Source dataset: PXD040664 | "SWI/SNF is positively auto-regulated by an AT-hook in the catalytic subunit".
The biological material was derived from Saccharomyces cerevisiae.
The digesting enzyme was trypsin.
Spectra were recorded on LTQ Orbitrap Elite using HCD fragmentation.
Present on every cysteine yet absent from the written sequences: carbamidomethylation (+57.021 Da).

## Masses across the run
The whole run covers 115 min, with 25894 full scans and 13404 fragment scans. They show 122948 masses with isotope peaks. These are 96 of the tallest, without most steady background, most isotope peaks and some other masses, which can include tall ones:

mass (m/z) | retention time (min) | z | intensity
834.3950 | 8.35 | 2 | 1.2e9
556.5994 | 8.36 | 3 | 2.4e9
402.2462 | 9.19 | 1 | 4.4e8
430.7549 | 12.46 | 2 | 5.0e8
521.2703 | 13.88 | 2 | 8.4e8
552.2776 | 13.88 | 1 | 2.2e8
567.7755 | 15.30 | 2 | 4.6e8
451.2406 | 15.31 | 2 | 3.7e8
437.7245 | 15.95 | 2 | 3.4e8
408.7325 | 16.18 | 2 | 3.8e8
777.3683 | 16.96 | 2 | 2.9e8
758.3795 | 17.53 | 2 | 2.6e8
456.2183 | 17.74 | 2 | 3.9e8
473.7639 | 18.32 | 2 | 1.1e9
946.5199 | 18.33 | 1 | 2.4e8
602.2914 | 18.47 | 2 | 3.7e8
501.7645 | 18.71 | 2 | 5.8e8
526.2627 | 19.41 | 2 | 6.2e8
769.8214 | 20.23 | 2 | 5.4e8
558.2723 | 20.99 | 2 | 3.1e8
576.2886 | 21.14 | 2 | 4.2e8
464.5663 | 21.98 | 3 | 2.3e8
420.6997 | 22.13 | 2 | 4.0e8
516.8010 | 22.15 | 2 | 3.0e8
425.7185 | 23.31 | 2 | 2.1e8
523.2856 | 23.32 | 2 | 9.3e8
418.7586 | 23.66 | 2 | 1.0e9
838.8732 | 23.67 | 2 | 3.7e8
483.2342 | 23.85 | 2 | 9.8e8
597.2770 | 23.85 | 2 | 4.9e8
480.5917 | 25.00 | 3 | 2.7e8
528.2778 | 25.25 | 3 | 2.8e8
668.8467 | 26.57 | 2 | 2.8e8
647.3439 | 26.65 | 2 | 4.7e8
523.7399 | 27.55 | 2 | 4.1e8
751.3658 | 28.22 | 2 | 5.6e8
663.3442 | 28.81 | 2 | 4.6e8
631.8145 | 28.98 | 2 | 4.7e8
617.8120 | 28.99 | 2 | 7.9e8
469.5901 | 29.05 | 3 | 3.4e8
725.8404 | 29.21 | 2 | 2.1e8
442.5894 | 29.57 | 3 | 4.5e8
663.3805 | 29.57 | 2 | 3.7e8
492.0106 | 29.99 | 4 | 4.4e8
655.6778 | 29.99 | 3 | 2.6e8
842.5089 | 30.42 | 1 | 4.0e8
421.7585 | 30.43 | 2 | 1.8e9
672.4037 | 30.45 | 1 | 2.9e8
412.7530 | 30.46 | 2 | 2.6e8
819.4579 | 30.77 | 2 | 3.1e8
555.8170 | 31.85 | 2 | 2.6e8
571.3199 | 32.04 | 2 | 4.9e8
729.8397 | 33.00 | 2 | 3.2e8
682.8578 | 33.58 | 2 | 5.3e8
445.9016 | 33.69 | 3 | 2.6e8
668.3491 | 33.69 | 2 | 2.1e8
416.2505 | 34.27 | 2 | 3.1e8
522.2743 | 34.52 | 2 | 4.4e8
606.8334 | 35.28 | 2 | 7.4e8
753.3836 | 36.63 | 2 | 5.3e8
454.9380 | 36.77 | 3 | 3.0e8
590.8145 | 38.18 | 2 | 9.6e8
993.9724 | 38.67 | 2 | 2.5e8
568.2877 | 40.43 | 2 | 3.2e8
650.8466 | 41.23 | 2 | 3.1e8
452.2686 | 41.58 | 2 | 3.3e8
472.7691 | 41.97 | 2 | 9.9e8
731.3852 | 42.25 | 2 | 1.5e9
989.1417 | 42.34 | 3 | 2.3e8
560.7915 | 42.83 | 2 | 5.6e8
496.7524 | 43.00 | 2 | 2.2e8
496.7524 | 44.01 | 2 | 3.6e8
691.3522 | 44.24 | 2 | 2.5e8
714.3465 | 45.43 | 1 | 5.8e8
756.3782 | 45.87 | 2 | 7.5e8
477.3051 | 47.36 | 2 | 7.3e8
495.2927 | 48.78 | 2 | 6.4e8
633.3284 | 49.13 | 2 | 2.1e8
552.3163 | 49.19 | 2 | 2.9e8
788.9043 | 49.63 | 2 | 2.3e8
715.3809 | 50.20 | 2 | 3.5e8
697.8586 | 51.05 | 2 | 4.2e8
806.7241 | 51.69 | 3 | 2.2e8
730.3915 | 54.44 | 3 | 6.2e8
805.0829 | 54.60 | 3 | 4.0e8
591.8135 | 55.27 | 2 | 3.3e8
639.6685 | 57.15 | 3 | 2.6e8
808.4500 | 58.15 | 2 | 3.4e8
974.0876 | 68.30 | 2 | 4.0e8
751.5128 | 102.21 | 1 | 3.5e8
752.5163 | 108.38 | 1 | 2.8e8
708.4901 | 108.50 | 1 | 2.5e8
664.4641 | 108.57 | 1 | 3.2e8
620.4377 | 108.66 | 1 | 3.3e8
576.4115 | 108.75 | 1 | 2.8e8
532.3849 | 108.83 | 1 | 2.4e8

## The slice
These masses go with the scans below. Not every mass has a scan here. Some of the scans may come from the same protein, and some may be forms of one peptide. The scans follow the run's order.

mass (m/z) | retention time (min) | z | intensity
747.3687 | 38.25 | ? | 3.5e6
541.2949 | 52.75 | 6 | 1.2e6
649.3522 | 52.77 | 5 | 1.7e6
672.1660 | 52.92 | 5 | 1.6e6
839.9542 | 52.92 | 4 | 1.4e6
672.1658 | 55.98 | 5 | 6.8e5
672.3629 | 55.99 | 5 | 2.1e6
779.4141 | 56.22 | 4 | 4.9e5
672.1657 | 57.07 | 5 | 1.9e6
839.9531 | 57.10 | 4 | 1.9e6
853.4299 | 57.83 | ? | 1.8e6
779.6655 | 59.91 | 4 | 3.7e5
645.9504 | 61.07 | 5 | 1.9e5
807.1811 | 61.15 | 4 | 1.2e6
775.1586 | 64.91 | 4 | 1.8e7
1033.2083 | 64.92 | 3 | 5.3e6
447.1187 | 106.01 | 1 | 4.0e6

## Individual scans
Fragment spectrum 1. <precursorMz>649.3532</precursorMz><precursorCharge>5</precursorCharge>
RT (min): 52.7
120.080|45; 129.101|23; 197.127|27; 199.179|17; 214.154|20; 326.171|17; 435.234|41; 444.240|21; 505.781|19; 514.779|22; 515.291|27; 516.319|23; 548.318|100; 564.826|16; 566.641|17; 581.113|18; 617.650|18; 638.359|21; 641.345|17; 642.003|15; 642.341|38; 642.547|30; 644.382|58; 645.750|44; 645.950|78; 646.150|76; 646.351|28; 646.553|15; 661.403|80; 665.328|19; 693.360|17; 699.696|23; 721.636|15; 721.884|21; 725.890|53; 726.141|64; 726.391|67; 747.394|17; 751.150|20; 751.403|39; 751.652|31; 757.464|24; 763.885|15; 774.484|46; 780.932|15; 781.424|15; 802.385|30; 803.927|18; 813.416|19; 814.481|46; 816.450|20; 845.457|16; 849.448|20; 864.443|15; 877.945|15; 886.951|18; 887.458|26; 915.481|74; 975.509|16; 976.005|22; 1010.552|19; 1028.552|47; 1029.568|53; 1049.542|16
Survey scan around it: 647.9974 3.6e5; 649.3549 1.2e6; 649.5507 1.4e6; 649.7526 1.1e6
Candidates, best first:
- QLTPNEIKELEHLHDAVFVNTGLQNVRK [fairly confident, 90%]
Labelled peaks:
120.080|45 = Imm-F; 129.101|23 = y1-H2O; 197.127|27 = unknown; 199.179|17 = unknown; 214.154|20 = a2; 326.171|17 = b3-NH3; 435.234|41 = unknown; 444.240|21 = unknown; 505.781|19 = unknown; 514.779|22 = unknown; 515.291|27 = y9++; 516.319|23 = y4; 548.318|100 = unknown; 564.826|16 = y10++; 566.641|17 = y15+++; 581.113|18 = unknown; 617.650|18 = unknown; 638.359|21 = y11++; 641.345|17 = unknown; 642.003|15 = unknown; 642.341|38 = unknown; 642.547|30 = unknown; 644.382|58 = y5; 645.750|44 = precursor-H2O^5; 645.950|78 = precursor-NH3^5; 646.150|76 = precursor-NH3^5 13C; 646.351|28 = precursor-NH3^5 13C2; 646.553|15 = precursor-NH3^5 13C3; 661.403|80 = unknown; 665.328|19 = b6-H2O; 693.360|17 = unknown; 699.696|23 = unknown; 721.636|15 = unknown; 721.884|21 = unknown; 725.890|53 = unknown; 726.141|64 = unknown; 726.391|67 = unknown; 747.394|17 = unknown; 751.150|20 = unknown; 751.403|39 = unknown; 751.652|31 = unknown; 757.464|24 = y6; 763.885|15 = unknown; 774.484|46 = unknown; 780.932|15 = y14++; 781.424|15 = unknown; 802.385|30 = unknown; 803.927|18 = unknown; 813.416|19 = unknown; 814.481|46 = y7; 816.450|20 = y21+++; 845.457|16 = unknown; 849.448|20 = y15++; 864.443|15 = unknown; 877.945|15 = unknown; 886.951|18 = unknown; 887.458|26 = unknown; 915.481|74 = unknown; 975.509|16 = b17-H2O++; 976.005|22 = b17-NH3++; 1010.552|19 = unknown; 1028.552|47 = unknown; 1029.568|53 = y9; 1049.542|16 = b18-NH3++

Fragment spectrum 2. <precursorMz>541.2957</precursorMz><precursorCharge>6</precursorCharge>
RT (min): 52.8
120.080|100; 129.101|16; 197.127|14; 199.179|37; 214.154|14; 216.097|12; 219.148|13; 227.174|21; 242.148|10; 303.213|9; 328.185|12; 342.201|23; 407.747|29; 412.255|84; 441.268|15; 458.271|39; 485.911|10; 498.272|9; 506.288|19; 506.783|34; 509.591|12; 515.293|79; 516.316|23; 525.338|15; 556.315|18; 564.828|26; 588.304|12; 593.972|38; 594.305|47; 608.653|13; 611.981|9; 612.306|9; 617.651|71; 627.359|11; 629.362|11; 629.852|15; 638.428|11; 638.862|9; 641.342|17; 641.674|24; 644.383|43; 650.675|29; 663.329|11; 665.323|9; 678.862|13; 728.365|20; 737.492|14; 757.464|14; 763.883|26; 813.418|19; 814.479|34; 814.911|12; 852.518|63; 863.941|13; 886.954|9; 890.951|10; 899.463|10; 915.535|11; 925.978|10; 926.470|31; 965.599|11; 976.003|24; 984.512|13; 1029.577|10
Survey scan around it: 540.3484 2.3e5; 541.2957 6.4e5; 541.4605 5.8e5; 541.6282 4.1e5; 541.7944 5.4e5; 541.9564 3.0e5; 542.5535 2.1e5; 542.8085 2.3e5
Same neutral mass as scan 1, in a different charge state and at about the same time. Recurring here: that scan's y5, y6, y9, y9++ and y10++.
Candidates, best first:
- QLTPNEIKELEHLHDAVFVNTGLQNVRK [fairly confident, 90%]
Labelled peaks:
120.080|100 = Imm-F; 129.101|16 = y1-H2O; 197.127|14 = unknown; 199.179|37 = unknown; 214.154|14 = a2; 216.097|12 = NT internal; 219.148|13 = unknown; 227.174|21 = unknown; 242.148|10 = b2; 303.213|9 = y2; 328.185|12 = unknown; 342.201|23 = unknown; 407.747|29 = y7++; 412.255|84 = unknown; 441.268|15 = unknown; 458.271|39 = y8++; 485.911|10 = unknown; 498.272|9 = unknown; 506.288|19 = y9-H2O++; 506.783|34 = y9-NH3++; 509.591|12 = unknown; 515.293|79 = y9++; 516.316|23 = unknown; 525.338|15 = unknown; 556.315|18 = y10-NH3++; 564.828|26 = y10++; 588.304|12 = unknown; 593.972|38 = unknown; 594.305|47 = unknown; 608.653|13 = unknown; 611.981|9 = unknown; 612.306|9 = unknown; 617.651|71 = unknown; 627.359|11 = y5-NH3; 629.362|11 = y11-H2O++; 629.852|15 = y11-NH3++; 638.428|11 = unknown; 638.862|9 = unknown; 641.342|17 = unknown; 641.674|24 = unknown; 644.383|43 = y5; 650.675|29 = unknown; 663.329|11 = unknown; 665.323|9 = b6-H2O; 678.862|13 = unknown; 728.365|20 = unknown; 737.492|14 = unknown; 757.464|14 = y6; 763.883|26 = unknown; 813.418|19 = unknown; 814.479|34 = unknown; 814.911|12 = unknown; 852.518|63 = unknown; 863.941|13 = unknown; 886.954|9 = unknown; 890.951|10 = b15-NH3++; 899.463|10 = b15++; 915.535|11 = y8; 925.978|10 = b16-H2O++; 926.470|31 = b16-NH3++; 965.599|11 = unknown; 976.003|24 = b17-NH3++; 984.512|13 = b17++; 1029.577|10 = y9

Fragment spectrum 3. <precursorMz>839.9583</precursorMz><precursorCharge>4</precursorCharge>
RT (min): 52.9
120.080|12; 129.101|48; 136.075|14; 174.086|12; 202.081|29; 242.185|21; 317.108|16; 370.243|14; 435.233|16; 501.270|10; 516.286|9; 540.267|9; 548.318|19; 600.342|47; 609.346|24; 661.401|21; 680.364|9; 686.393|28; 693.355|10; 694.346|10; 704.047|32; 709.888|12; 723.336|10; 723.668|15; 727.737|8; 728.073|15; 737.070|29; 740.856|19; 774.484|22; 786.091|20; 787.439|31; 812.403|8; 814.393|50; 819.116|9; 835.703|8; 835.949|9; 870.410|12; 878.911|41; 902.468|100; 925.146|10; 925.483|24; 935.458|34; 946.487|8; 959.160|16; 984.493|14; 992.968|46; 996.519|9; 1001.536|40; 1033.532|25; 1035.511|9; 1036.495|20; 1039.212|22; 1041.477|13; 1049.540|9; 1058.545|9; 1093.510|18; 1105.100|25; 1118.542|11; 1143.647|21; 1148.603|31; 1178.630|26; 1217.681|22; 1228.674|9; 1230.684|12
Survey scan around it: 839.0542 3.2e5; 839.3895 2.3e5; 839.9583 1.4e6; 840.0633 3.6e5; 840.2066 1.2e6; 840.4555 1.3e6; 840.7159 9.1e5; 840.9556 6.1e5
Candidates, best first:
- LKQLTPNEIKELEHLHDAVFVN(deam)TGLQNVR [fairly confident, 90%]
Labelled peaks:
120.080|12 = Imm-F; 129.101|48 = unknown; 136.075|14 = unknown; 174.086|12 = unknown; 202.081|29 = unknown; 242.185|21 = b2; 317.108|16 = unknown; 370.243|14 = b3; 435.233|16 = unknown; 501.270|10 = y9++; 516.286|9 = y4; 540.267|9 = unknown; 548.318|19 = unknown; 600.342|47 = unknown; 609.346|24 = unknown; 661.401|21 = unknown; 680.364|9 = b17+++; 686.393|28 = y6; 693.355|10 = unknown; 694.346|10 = unknown; 704.047|32 = b18+++; 709.888|12 = unknown; 723.336|10 = unknown; 723.668|15 = unknown; 727.737|8 = unknown; 728.073|15 = unknown; 737.070|29 = b19+++; 740.856|19 = unknown; 774.484|22 = unknown; 786.091|20 = b20+++; 787.439|31 = y7; 812.403|8 = unknown; 814.393|50 = unknown; 819.116|9 = b21+++; 835.703|8 = precursor-NH3++++; 835.949|9 = precursor-NH3++++ 13C; 870.410|12 = unknown; 878.911|41 = unknown; 902.468|100 = y8; 925.146|10 = y24+++; 925.483|24 = y24+++ 13C; 935.458|34 = unknown; 946.487|8 = unknown; 959.160|16 = unknown; 984.493|14 = unknown; 992.968|46 = unknown; 996.519|9 = y26+++; 1001.536|40 = y9; 1033.532|25 = unknown; 1035.511|9 = unknown; 1036.495|20 = unknown; 1039.212|22 = y27+++; 1041.477|13 = unknown; 1049.540|9 = unknown; 1058.545|9 = unknown; 1093.510|18 = unknown; 1105.100|25 = b19++; 1118.542|11 = unknown; 1143.647|21 = unknown; 1148.603|31 = y10; 1178.630|26 = b20++; 1217.681|22 = unknown; 1228.674|9 = unknown; 1230.684|12 = unknown

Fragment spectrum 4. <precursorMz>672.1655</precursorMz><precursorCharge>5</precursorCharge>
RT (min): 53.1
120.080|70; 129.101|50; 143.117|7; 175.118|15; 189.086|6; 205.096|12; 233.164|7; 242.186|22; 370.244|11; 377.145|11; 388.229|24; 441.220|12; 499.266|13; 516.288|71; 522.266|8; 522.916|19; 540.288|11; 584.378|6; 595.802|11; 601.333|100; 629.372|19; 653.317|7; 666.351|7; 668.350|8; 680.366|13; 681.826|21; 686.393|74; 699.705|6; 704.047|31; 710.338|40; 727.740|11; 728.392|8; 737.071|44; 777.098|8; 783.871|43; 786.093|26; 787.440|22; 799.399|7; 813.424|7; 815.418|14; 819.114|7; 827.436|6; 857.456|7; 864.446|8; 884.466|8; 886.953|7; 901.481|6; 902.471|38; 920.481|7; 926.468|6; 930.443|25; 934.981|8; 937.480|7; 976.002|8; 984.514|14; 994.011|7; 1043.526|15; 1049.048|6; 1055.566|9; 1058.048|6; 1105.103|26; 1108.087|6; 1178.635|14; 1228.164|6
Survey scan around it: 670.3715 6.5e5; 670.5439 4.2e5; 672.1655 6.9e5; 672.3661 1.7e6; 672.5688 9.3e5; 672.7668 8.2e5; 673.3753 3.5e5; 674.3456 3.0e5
The same neutral mass as scan 3, in a different charge state and at about the same time. The peaks in common include that scan's b19+++, b20++, b20+++, b21+++, y4, y6, y7 and y8.
Candidates, best first:
- LKQLTPNEIKELEHLHDAVFVN(deam)TGLQNVR [fairly confident, 90%]
- LKQLTPNEIKELEHLHDAVFVNTGLQNVR via the M+1 peak [doubtful, 10%]
The 1 Da shift has two readings: isotope or deamidation.
Labelled peaks for the first candidate:
120.080|70 = Imm-F; 129.101|50 = unknown; 143.117|7 = unknown; 175.118|15 = y1; 189.086|6 = unknown; 205.096|12 = unknown; 233.164|7 = b4-H2O++; 242.186|22 = b2; 370.244|11 = b3; 377.145|11 = unknown; 388.229|24 = y3; 441.220|12 = unknown; 499.266|13 = y4-NH3; 516.288|71 = y4; 522.266|8 = unknown; 522.916|19 = unknown; 540.288|11 = unknown; 584.378|6 = b5; 595.802|11 = unknown; 601.333|100 = unknown; 629.372|19 = y5; 653.317|7 = unknown; 666.351|7 = unknown; 668.350|8 = unknown; 680.366|13 = b17+++; 681.826|21 = unknown; 686.393|74 = y6; 699.705|6 = unknown; 704.047|31 = b18+++; 710.338|40 = unknown; 727.740|11 = unknown; 728.392|8 = unknown; 737.071|44 = b19+++; 777.098|8 = unknown; 783.871|43 = unknown; 786.093|26 = b20+++; 787.440|22 = y7; 799.399|7 = unknown; 813.424|7 = unknown; 815.418|14 = unknown; 819.114|7 = b21+++; 827.436|6 = unknown; 857.456|7 = b22+++; 864.446|8 = unknown; 884.466|8 = unknown; 886.953|7 = unknown; 901.481|6 = unknown; 902.471|38 = y8; 920.481|7 = unknown; 926.468|6 = unknown; 930.443|25 = unknown; 934.981|8 = unknown; 937.480|7 = unknown; 976.002|8 = unknown; 984.514|14 = y9-NH3; 994.011|7 = unknown; 1043.526|15 = unknown; 1049.048|6 = unknown; 1055.566|9 = b18++; 1058.048|6 = unknown; 1105.103|26 = b19++; 1108.087|6 = unknown; 1178.635|14 = b20++; 1228.164|6 = b21++

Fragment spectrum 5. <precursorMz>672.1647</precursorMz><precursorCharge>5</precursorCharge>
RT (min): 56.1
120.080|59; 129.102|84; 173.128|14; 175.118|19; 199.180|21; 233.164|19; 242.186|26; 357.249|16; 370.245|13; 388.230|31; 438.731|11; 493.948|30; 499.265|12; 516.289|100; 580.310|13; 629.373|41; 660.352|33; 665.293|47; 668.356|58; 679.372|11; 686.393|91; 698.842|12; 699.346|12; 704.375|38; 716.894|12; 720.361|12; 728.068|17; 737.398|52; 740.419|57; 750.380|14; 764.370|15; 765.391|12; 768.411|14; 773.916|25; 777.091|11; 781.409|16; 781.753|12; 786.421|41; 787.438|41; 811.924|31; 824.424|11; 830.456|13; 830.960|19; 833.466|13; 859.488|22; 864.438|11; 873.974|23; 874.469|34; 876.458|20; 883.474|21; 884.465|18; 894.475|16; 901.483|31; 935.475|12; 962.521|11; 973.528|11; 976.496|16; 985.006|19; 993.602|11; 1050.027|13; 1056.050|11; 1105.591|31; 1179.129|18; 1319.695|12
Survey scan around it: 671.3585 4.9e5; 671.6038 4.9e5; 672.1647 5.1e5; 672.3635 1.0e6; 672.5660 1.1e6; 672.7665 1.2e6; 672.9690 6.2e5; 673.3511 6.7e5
The same precursor as scan 4, but 3 min later. A modification may sit on another residue here, which would move the fragments between the two sites. Shared peaks include that scan's b2, b3, y1, y3, y4, y5, y6 and y7.
Candidates, best first:
- LKQLTPN(deam)EIKELEHLHDAVFVNTGLQNVR [leaning, 65%]
- anything else [doubtful, 35%]
Labelled peaks:
120.080|59 = Imm-F; 129.102|84 = unknown; 173.128|14 = unknown; 175.118|19 = y1; 199.180|21 = unknown; 233.164|19 = b4-H2O++; 242.186|26 = b2; 357.249|16 = unknown; 370.245|13 = b3; 388.230|31 = y3; 438.731|11 = unknown; 493.948|30 = unknown; 499.265|12 = y4-NH3; 516.289|100 = y4; 580.310|13 = unknown; 629.373|41 = y5; 660.352|33 = unknown; 665.293|47 = unknown; 668.356|58 = unknown; 679.372|11 = unknown; 686.393|91 = y6; 698.842|12 = unknown; 699.346|12 = unknown; 704.375|38 = b18+++; 716.894|12 = unknown; 720.361|12 = unknown; 728.068|17 = unknown; 737.398|52 = b19+++; 740.419|57 = unknown; 750.380|14 = unknown; 764.370|15 = unknown; 765.391|12 = unknown; 768.411|14 = unknown; 773.916|25 = unknown; 777.091|11 = unknown; 781.409|16 = unknown; 781.753|12 = unknown; 786.421|41 = b20+++; 787.438|41 = y7; 811.924|31 = unknown; 824.424|11 = unknown; 830.456|13 = unknown; 830.960|19 = unknown; 833.466|13 = unknown; 859.488|22 = unknown; 864.438|11 = unknown; 873.974|23 = unknown; 874.469|34 = unknown; 876.458|20 = unknown; 883.474|21 = y8-H2O; 884.465|18 = y8-NH3; 894.475|16 = unknown; 901.483|31 = y8; 935.475|12 = unknown; 962.521|11 = unknown; 973.528|11 = unknown; 976.496|16 = unknown; 985.006|19 = unknown; 993.602|11 = unknown; 1050.027|13 = unknown; 1056.050|11 = b18++; 1105.591|31 = b19++; 1179.129|18 = b20++; 1319.695|12 = unknown

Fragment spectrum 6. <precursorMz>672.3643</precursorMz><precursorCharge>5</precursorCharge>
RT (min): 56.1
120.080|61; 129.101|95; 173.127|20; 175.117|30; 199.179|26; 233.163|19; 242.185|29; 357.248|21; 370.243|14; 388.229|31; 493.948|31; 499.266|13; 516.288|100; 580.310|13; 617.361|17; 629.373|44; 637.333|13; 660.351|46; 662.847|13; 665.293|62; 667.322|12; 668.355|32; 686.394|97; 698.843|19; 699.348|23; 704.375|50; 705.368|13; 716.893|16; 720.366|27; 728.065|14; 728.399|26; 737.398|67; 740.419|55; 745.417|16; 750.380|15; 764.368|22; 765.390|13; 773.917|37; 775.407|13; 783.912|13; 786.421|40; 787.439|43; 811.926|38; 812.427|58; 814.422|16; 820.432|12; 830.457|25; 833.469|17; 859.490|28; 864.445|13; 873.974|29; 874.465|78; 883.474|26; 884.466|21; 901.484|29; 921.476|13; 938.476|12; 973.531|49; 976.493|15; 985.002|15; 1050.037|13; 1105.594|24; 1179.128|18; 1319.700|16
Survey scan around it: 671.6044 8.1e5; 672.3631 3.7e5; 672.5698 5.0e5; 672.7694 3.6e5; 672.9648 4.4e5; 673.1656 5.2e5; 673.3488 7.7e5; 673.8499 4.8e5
Candidates, best first:
- LKQLTPN(deam)EIKELEHLHDAVFVNTGLQNVR via the M+1 peak [fairly confident, 90%]
Labelled peaks:
120.080|61 = Imm-F; 129.101|95 = unknown; 173.127|20 = unknown; 175.117|30 = y1; 199.179|26 = unknown; 233.163|19 = b4-H2O++; 242.185|29 = b2; 357.248|21 = unknown; 370.243|14 = b3; 388.229|31 = y3; 493.948|31 = unknown; 499.266|13 = y4-NH3; 516.288|100 = y4; 580.310|13 = unknown; 617.361|17 = unknown; 629.373|44 = y5; 637.333|13 = unknown; 660.351|46 = unknown; 662.847|13 = unknown; 665.293|62 = unknown; 667.322|12 = unknown; 668.355|32 = unknown; 686.394|97 = y6; 698.843|19 = unknown; 699.348|23 = unknown; 704.375|50 = b18+++; 705.368|13 = unknown; 716.893|16 = unknown; 720.366|27 = unknown; 728.065|14 = unknown; 728.399|26 = unknown; 737.398|67 = b19+++; 740.419|55 = unknown; 745.417|16 = unknown; 750.380|15 = unknown; 764.368|22 = unknown; 765.390|13 = unknown; 773.917|37 = unknown; 775.407|13 = unknown; 783.912|13 = unknown; 786.421|40 = b20+++; 787.439|43 = y7; 811.926|38 = unknown; 812.427|58 = unknown; 814.422|16 = unknown; 820.432|12 = unknown; 830.457|25 = unknown; 833.469|17 = unknown; 859.490|28 = unknown; 864.445|13 = unknown; 873.974|29 = unknown; 874.465|78 = unknown; 883.474|26 = y8-H2O; 884.466|21 = y8-NH3; 901.484|29 = y8; 921.476|13 = unknown; 938.476|12 = unknown; 973.531|49 = unknown; 976.493|15 = unknown; 985.002|15 = unknown; 1050.037|13 = unknown; 1105.594|24 = b19++; 1179.128|18 = b20++; 1319.700|16 = unknown

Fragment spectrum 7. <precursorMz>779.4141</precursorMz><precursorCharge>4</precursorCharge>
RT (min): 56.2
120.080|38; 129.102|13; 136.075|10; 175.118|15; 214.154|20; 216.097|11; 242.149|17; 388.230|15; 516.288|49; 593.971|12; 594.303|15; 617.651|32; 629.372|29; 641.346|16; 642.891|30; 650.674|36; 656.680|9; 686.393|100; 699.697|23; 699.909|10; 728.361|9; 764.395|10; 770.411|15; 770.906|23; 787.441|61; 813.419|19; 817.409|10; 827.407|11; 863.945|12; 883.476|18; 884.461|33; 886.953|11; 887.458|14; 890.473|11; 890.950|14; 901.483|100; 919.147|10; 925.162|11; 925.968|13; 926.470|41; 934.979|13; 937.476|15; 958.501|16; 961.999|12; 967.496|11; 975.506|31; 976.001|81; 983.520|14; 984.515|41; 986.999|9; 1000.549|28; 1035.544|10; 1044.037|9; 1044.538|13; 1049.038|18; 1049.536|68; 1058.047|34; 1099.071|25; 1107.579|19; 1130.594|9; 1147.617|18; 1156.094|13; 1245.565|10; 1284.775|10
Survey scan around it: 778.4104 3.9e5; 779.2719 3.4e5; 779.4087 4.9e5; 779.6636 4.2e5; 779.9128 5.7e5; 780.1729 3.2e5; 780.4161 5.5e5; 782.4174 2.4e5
Compared with scan 1, this peptide measures about 128.10 Da lighter. Moved by the same mass: scan 1's y5 to 516.288 (y4 here), y6 to 629.372 (y5 here), y7 to 686.393 (y6 here), y9 to 901.483 (y8 here).
Candidates, best first:
- QLTPNEIKELEHLHDAVFVNTGLQNVR [fairly confident, 90%]
Labelled peaks:
120.080|38 = Imm-F; 129.102|13 = unknown; 136.075|10 = unknown; 175.118|15 = y1; 214.154|20 = a2; 216.097|11 = NT internal; 242.149|17 = b2; 388.230|15 = y3; 516.288|49 = y4; 593.971|12 = unknown; 594.303|15 = unknown; 617.651|32 = unknown; 629.372|29 = y5; 641.346|16 = unknown; 642.891|30 = unknown; 650.674|36 = unknown; 656.680|9 = b17+++; 686.393|100 = y6; 699.697|23 = unknown; 699.909|10 = unknown; 728.361|9 = unknown; 764.395|10 = unknown; 770.411|15 = y7-NH3; 770.906|23 = unknown; 787.441|61 = y7; 813.419|19 = unknown; 817.409|10 = unknown; 827.407|11 = unknown; 863.945|12 = unknown; 883.476|18 = y8-H2O; 884.461|33 = y8-NH3; 886.953|11 = unknown; 887.458|14 = unknown; 890.473|11 = unknown; 890.950|14 = b15-NH3++; 901.483|100 = y8; 919.147|10 = unknown; 925.162|11 = unknown; 925.968|13 = b16-H2O++; 926.470|41 = b16-NH3++; 934.979|13 = b16++; 937.476|15 = unknown; 958.501|16 = y25+++; 961.999|12 = unknown; 967.496|11 = unknown; 975.506|31 = b17-H2O++; 976.001|81 = b17-NH3++; 983.520|14 = y9-NH3; 984.515|41 = b17++; 986.999|9 = unknown; 1000.549|28 = y9; 1035.544|10 = b9-H2O; 1044.037|9 = unknown; 1044.538|13 = unknown; 1049.038|18 = b18-H2O++; 1049.536|68 = b18-NH3++; 1058.047|34 = b18++; 1099.071|25 = b19-NH3++; 1107.579|19 = b19++; 1130.594|9 = y10-NH3; 1147.617|18 = y10; 1156.094|13 = b20-NH3++; 1245.565|10 = unknown; 1284.775|10 = unknown

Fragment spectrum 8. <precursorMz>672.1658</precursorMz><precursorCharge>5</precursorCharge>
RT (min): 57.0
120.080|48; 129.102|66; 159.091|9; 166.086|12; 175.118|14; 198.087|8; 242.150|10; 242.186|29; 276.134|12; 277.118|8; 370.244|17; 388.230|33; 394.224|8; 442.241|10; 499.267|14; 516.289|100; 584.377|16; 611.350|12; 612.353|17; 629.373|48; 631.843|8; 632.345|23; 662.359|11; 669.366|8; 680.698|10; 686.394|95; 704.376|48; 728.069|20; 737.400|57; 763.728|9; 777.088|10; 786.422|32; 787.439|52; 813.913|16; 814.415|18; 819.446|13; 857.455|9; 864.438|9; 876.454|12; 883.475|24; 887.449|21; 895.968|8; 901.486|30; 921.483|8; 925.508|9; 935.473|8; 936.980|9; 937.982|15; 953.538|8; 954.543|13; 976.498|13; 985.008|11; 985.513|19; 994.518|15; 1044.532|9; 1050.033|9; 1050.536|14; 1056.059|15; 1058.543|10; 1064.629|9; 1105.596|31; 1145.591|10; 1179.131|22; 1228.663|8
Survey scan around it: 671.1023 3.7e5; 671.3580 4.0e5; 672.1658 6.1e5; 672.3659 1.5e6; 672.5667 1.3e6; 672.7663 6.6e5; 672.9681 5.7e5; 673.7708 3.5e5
The same precursor as scan 4, but 4 min later. A modification may sit on another residue here, which would move the fragments between the two sites. The peaks in common include that scan's b5, b22+++, y1, y3, y4, y5, y6 and y7.
Candidates, best first:
- LKQLTPN(deam)EIKELEHLHDAVFVNTGLQNVR [fairly confident, 90%]
Labelled peaks:
120.080|48 = Imm-F; 129.102|66 = unknown; 159.091|9 = unknown; 166.086|12 = unknown; 175.118|14 = y1; 198.087|8 = unknown; 242.150|10 = QL internal; 242.186|29 = b2; 276.134|12 = unknown; 277.118|8 = unknown; 370.244|17 = b3; 388.230|33 = y3; 394.224|8 = y7++; 442.241|10 = y8-H2O++; 499.267|14 = y4-NH3; 516.289|100 = y4; 584.377|16 = b5; 611.350|12 = unknown; 612.353|17 = unknown; 629.373|48 = y5; 631.843|8 = unknown; 632.345|23 = unknown; 662.359|11 = unknown; 669.366|8 = y6-NH3; 680.698|10 = b17+++; 686.394|95 = y6; 704.376|48 = b18+++; 728.069|20 = unknown; 737.400|57 = b19+++; 763.728|9 = unknown; 777.088|10 = unknown; 786.422|32 = b20+++; 787.439|52 = y7; 813.913|16 = unknown; 814.415|18 = unknown; 819.446|13 = b21+++; 857.455|9 = b22+++; 864.438|9 = unknown; 876.454|12 = unknown; 883.475|24 = y8-H2O; 887.449|21 = unknown; 895.968|8 = unknown; 901.486|30 = y8; 921.483|8 = unknown; 925.508|9 = unknown; 935.473|8 = unknown; 936.980|9 = unknown; 937.982|15 = unknown; 953.538|8 = unknown; 954.543|13 = unknown; 976.498|13 = unknown; 985.008|11 = unknown; 985.513|19 = unknown; 994.518|15 = unknown; 1044.532|9 = unknown; 1050.033|9 = unknown; 1050.536|14 = unknown; 1056.059|15 = b18++; 1058.543|10 = unknown; 1064.629|9 = unknown; 1105.596|31 = b19++; 1145.591|10 = unknown; 1179.131|22 = b20++; 1228.663|8 = b21++

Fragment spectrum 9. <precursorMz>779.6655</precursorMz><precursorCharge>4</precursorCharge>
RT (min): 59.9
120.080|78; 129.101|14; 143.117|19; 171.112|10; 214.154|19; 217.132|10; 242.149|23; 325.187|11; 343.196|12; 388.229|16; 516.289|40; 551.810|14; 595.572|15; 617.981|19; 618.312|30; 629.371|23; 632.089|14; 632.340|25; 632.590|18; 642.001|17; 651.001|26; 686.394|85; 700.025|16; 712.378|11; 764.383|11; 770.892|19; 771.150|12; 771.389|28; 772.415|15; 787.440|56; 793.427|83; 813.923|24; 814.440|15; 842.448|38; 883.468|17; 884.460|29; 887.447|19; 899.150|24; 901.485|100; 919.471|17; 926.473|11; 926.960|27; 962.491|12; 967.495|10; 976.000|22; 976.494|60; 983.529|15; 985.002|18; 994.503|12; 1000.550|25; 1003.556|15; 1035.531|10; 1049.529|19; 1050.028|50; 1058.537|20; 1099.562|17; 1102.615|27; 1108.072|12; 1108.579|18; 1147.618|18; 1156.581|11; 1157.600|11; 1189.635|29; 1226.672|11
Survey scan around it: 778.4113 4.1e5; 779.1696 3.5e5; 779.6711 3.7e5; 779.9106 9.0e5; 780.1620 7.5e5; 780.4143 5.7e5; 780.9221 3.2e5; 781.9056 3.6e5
Relative to scan 7, this peptide measures about 1.01 Da heavier. The peaks in common include scan 7's y3, y4, y5, y6, y7, y8, y9 and y10. Shifted by that mass, divided by the ion's charge: scan 7's b17++ to 985.002, b18++ to 1058.537, b19++ to 1108.072.
Candidates, best first:
- QLTPN(deam)EIKELEHLHDAVFVNTGLQNVR [leaning, 75%]
- QLTPNEIKELEHLHDAVFVNTGLQNVR via the M+1 peak [doubtful, 15%]
The 1 Da shift has two readings: isotope or deamidation.
Labelled peaks for the first candidate:
120.080|78 = Imm-F; 129.101|14 = unknown; 143.117|19 = AV-CO internal; 171.112|10 = AV internal; 214.154|19 = a2; 217.132|10 = unknown; 242.149|23 = b2; 325.187|11 = b3-H2O; 343.196|12 = b3; 388.229|16 = y3; 516.289|40 = y4; 551.810|14 = unknown; 595.572|15 = unknown; 617.981|19 = unknown; 618.312|30 = unknown; 629.371|23 = y5; 632.089|14 = unknown; 632.340|25 = unknown; 632.590|18 = unknown; 642.001|17 = unknown; 651.001|26 = unknown; 686.394|85 = y6; 700.025|16 = unknown; 712.378|11 = unknown; 764.383|11 = unknown; 770.892|19 = unknown; 771.150|12 = unknown; 771.389|28 = unknown; 772.415|15 = unknown; 787.440|56 = y7; 793.427|83 = unknown; 813.923|24 = unknown; 814.440|15 = unknown; 842.448|38 = unknown; 883.468|17 = y8-H2O; 884.460|29 = y8-NH3; 887.447|19 = unknown; 899.150|24 = unknown; 901.485|100 = y8; 919.471|17 = unknown; 926.473|11 = unknown; 926.960|27 = b16-NH3++; 962.491|12 = unknown; 967.495|10 = unknown; 976.000|22 = b17-H2O++; 976.494|60 = b17-NH3++; 983.529|15 = y9-NH3; 985.002|18 = b17++; 994.503|12 = unknown; 1000.550|25 = y9; 1003.556|15 = unknown; 1035.531|10 = unknown; 1049.529|19 = b18-H2O++; 1050.028|50 = b18-NH3++; 1058.537|20 = b18++; 1099.562|17 = b19-NH3++; 1102.615|27 = unknown; 1108.072|12 = b19++; 1108.579|18 = b19++ 13C; 1147.618|18 = y10; 1156.581|11 = b20-NH3++; 1157.600|11 = unknown; 1189.635|29 = unknown; 1226.672|11 = unknown

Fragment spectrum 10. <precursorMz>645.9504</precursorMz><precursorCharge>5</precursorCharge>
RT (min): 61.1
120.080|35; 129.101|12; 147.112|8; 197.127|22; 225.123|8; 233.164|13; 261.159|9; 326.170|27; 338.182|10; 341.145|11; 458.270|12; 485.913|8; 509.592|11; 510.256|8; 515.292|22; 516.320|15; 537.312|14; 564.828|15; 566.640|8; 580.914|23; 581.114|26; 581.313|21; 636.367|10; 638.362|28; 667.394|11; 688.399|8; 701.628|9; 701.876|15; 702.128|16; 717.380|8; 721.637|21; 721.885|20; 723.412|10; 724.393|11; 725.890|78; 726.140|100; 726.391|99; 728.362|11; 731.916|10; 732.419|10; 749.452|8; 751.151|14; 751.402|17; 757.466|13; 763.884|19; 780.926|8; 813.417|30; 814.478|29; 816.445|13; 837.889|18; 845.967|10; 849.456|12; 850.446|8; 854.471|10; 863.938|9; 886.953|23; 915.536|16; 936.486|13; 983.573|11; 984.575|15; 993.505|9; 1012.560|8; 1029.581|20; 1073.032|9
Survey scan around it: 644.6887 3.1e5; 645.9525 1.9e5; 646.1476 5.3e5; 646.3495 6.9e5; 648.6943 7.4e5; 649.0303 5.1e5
Relative to scan 1, the neutral mass is about 17.01 Da lighter. Recurring here: scan 1's y9, y9++, y10++, y11++, y14++, y15++, y15+++ and y21+++.
Candidates, best first:
- (pyro)-QLTPNEIKELEHLHDAVFVNTGLQNVRK [confident, 99%]
Labelled peaks:
120.080|35 = Imm-F; 129.101|12 = y1-H2O; 147.112|8 = y1; 197.127|22 = a2; 225.123|8 = b2; 233.164|13 = unknown; 261.159|9 = unknown; 326.170|27 = b3; 338.182|10 = unknown; 341.145|11 = PNE internal; 458.270|12 = y8++; 485.913|8 = unknown; 509.592|11 = unknown; 510.256|8 = b9-NH3++; 515.292|22 = y9++; 516.320|15 = y4; 537.312|14 = unknown; 564.828|15 = y10++; 566.640|8 = y15+++; 580.914|23 = y25^5; 581.114|26 = y25^5 13C; 581.313|21 = y25^5 13C2; 636.367|10 = unknown; 638.362|28 = y11++; 667.394|11 = unknown; 688.399|8 = unknown; 701.628|9 = unknown; 701.876|15 = unknown; 702.128|16 = unknown; 717.380|8 = unknown; 721.637|21 = unknown; 721.885|20 = unknown; 723.412|10 = y13++; 724.393|11 = unknown; 725.890|78 = unknown; 726.140|100 = unknown; 726.391|99 = unknown; 728.362|11 = unknown; 731.916|10 = unknown; 732.419|10 = unknown; 749.452|8 = unknown; 751.151|14 = unknown; 751.402|17 = unknown; 757.466|13 = y6; 763.884|19 = unknown; 780.926|8 = y14++; 813.417|30 = unknown; 814.478|29 = y7; 816.445|13 = y21+++; 837.889|18 = unknown; 845.967|10 = unknown; 849.456|12 = y15++; 850.446|8 = unknown; 854.471|10 = unknown; 863.938|9 = unknown; 886.953|23 = unknown; 915.536|16 = y8; 936.486|13 = unknown; 983.573|11 = unknown; 984.575|15 = unknown; 993.505|9 = unknown; 1012.560|8 = y9-NH3; 1029.581|20 = y9; 1073.032|9 = unknown

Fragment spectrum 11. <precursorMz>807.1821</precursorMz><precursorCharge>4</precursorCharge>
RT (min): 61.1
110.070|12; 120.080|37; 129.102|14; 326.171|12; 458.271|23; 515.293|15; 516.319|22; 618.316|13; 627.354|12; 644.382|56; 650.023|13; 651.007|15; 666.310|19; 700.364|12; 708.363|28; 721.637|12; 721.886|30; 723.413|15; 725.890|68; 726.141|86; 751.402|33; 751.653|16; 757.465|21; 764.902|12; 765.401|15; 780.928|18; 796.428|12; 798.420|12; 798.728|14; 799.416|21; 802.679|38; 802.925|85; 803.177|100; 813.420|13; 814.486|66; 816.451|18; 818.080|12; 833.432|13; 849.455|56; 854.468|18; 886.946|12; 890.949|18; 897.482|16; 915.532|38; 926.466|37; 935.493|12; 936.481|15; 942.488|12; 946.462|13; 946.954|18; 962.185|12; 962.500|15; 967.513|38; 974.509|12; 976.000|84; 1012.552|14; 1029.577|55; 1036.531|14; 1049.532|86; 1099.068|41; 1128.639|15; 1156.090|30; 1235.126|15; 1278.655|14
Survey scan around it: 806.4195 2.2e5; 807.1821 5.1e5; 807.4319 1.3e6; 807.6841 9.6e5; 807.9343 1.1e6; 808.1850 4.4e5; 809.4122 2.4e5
Same neutral mass as scan 10, in a different charge state and at about the same time. The peaks in common include that scan's y8, y8++, y9, y9++, y13++, y14++, y15++ and y21+++.
Candidates, best first:
- (pyro)-QLTPNEIKELEHLHDAVFVNTGLQNVRK [confident, 99%]
Labelled peaks:
110.070|12 = Imm-H; 120.080|37 = Imm-F; 129.102|14 = y1-H2O; 326.171|12 = b3; 458.271|23 = y8++; 515.293|15 = y9++; 516.319|22 = y4; 618.316|13 = unknown; 627.354|12 = y5-NH3; 644.382|56 = y5; 650.023|13 = y17+++; 651.007|15 = b17+++; 666.310|19 = b6; 700.364|12 = unknown; 708.363|28 = b12++; 721.637|12 = unknown; 721.886|30 = unknown; 723.413|15 = y13++; 725.890|68 = y25++++; 726.141|86 = y25++++ 13C; 751.402|33 = unknown; 751.653|16 = unknown; 757.465|21 = y6; 764.902|12 = b13++; 765.401|15 = b13++ 13C; 780.928|18 = y14++; 796.428|12 = unknown; 798.420|12 = unknown; 798.728|14 = unknown; 799.416|21 = unknown; 802.679|38 = precursor-H2O++++; 802.925|85 = precursor-NH3++++; 803.177|100 = precursor-NH3++++ 13C; 813.420|13 = unknown; 814.486|66 = y7; 816.451|18 = y21+++; 818.080|12 = unknown; 833.432|13 = b14++; 849.455|56 = y15++; 854.468|18 = unknown; 886.946|12 = unknown; 890.949|18 = b15++; 897.482|16 = y16-NH3++; 915.532|38 = y8; 926.466|37 = b16++; 935.493|12 = unknown; 936.481|15 = unknown; 942.488|12 = unknown; 946.462|13 = unknown; 946.954|18 = unknown; 962.185|12 = unknown; 962.500|15 = unknown; 967.513|38 = y25+++; 974.509|12 = unknown; 976.000|84 = b17++; 1012.552|14 = y9-NH3; 1029.577|55 = y9; 1036.531|14 = b9; 1049.532|86 = b18++; 1099.068|41 = b19++; 1128.639|15 = y10; 1156.090|30 = b20++; 1235.126|15 = b22++; 1278.655|14 = b11

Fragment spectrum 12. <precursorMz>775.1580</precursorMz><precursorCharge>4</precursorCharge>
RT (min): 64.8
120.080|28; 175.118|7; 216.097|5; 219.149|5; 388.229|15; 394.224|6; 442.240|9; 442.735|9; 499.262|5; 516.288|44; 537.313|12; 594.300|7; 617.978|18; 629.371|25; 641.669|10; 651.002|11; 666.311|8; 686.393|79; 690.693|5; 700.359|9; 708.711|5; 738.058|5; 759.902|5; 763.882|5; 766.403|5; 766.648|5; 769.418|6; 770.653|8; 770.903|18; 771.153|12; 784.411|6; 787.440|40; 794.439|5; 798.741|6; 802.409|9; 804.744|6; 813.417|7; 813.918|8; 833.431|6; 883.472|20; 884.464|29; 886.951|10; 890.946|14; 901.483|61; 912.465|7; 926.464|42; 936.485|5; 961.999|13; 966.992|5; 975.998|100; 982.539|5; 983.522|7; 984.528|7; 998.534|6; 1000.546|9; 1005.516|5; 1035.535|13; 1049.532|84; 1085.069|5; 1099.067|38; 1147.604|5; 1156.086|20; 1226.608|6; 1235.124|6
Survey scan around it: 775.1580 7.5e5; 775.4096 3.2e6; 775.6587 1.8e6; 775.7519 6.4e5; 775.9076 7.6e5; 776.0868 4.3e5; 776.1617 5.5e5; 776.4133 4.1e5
Against scan 7, this peptide measures about 17.02 Da lighter. The peaks in common include that scan's y1, y3, y4, y5, y6, y7, y8 and y9. Shifted by that mass, divided by the ion's charge: that scan's b16++ to 926.464, b17++ to 975.998, b17+++ to 651.002, b18++ to 1049.532, b19++ to 1099.067.
Candidates, best first:
- (pyro)-QLTPNEIKELEHLHDAVFVNTGLQNVR [confident, 99%]
Labelled peaks:
120.080|28 = Imm-F; 175.118|7 = y1; 216.097|5 = NT internal; 219.149|5 = unknown; 388.229|15 = y3; 394.224|6 = y7++; 442.240|9 = y8-H2O++; 442.735|9 = y8-NH3++; 499.262|5 = y4-NH3; 516.288|44 = y4; 537.313|12 = unknown; 594.300|7 = b15+++; 617.978|18 = b16+++; 629.371|25 = y5; 641.669|10 = unknown; 651.002|11 = b17+++; 666.311|8 = b6; 686.393|79 = y6; 690.693|5 = unknown; 700.359|9 = unknown; 708.711|5 = unknown; 738.058|5 = unknown; 759.902|5 = unknown; 763.882|5 = unknown; 766.403|5 = unknown; 766.648|5 = unknown; 769.418|6 = unknown; 770.653|8 = precursor-H2O++++; 770.903|18 = precursor-NH3++++; 771.153|12 = precursor-NH3++++ 13C; 784.411|6 = unknown; 787.440|40 = y7; 794.439|5 = unknown; 798.741|6 = unknown; 802.409|9 = unknown; 804.744|6 = b21+++; 813.417|7 = unknown; 813.918|8 = unknown; 833.431|6 = b14++; 883.472|20 = y8-H2O; 884.464|29 = y8-NH3; 886.951|10 = unknown; 890.946|14 = b15++; 901.483|61 = y8; 912.465|7 = unknown; 926.464|42 = b16++; 936.485|5 = unknown; 961.999|13 = unknown; 966.992|5 = b17-H2O++; 975.998|100 = b17++; 982.539|5 = y9-H2O; 983.522|7 = y9-NH3; 984.528|7 = y9-NH3 13C; 998.534|6 = unknown; 1000.546|9 = y9; 1005.516|5 = unknown; 1035.535|13 = unknown; 1049.532|84 = b18++; 1085.069|5 = unknown; 1099.067|38 = b19++; 1147.604|5 = unknown; 1156.086|20 = b20++; 1226.608|6 = b22-NH3++; 1235.124|6 = b22++

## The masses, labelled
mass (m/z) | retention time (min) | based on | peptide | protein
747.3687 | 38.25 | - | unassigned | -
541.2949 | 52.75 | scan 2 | QLTPNEIKELEHLHDAVFVNTGLQNVRK | SWP82
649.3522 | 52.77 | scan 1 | QLTPNEIKELEHLHDAVFVNTGLQNVRK | SWP82
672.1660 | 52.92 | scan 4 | LKQLTPNEIKELEHLHDAVFVN(deam)TGLQNVR | SWP82
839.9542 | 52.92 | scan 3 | LKQLTPNEIKELEHLHDAVFVN(deam)TGLQNVR | SWP82
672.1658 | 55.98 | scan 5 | LKQLTPN(deam)EIKELEHLHDAVFVNTGLQNVR (uncertain) | SWP82, if the peptide is right
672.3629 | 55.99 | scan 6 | LKQLTPN(deam)EIKELEHLHDAVFVNTGLQNVR via the M+1 peak | SWP82
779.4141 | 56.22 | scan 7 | QLTPNEIKELEHLHDAVFVNTGLQNVR | SWP82
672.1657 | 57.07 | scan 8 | LKQLTPN(deam)EIKELEHLHDAVFVNTGLQNVR | SWP82
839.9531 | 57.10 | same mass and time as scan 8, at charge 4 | LKQLTPN(deam)EIKELEHLHDAVFVNTGLQNVR | SWP82
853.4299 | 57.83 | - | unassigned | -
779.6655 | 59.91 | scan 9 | QLTPN(deam)EIKELEHLHDAVFVNTGLQNVR (uncertain) | SWP82
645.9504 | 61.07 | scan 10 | (pyro)-QLTPNEIKELEHLHDAVFVNTGLQNVRK | SWP82
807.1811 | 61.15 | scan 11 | (pyro)-QLTPNEIKELEHLHDAVFVNTGLQNVRK | SWP82
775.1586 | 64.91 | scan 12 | (pyro)-QLTPNEIKELEHLHDAVFVNTGLQNVR | SWP82
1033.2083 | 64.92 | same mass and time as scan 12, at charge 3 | (pyro)-QLTPNEIKELEHLHDAVFVNTGLQNVR | SWP82
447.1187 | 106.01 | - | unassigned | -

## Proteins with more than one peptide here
- Scans 1, 2, 3, 4, 6, 7, 8, 9, 10, 11 and 12: 3 peptides of SWI/SNF global transcription activator complex subunit SWP82 (SWP82, P43554). These scans cover residues 458-487 of its 623 residues. Scan 5 may belong here too.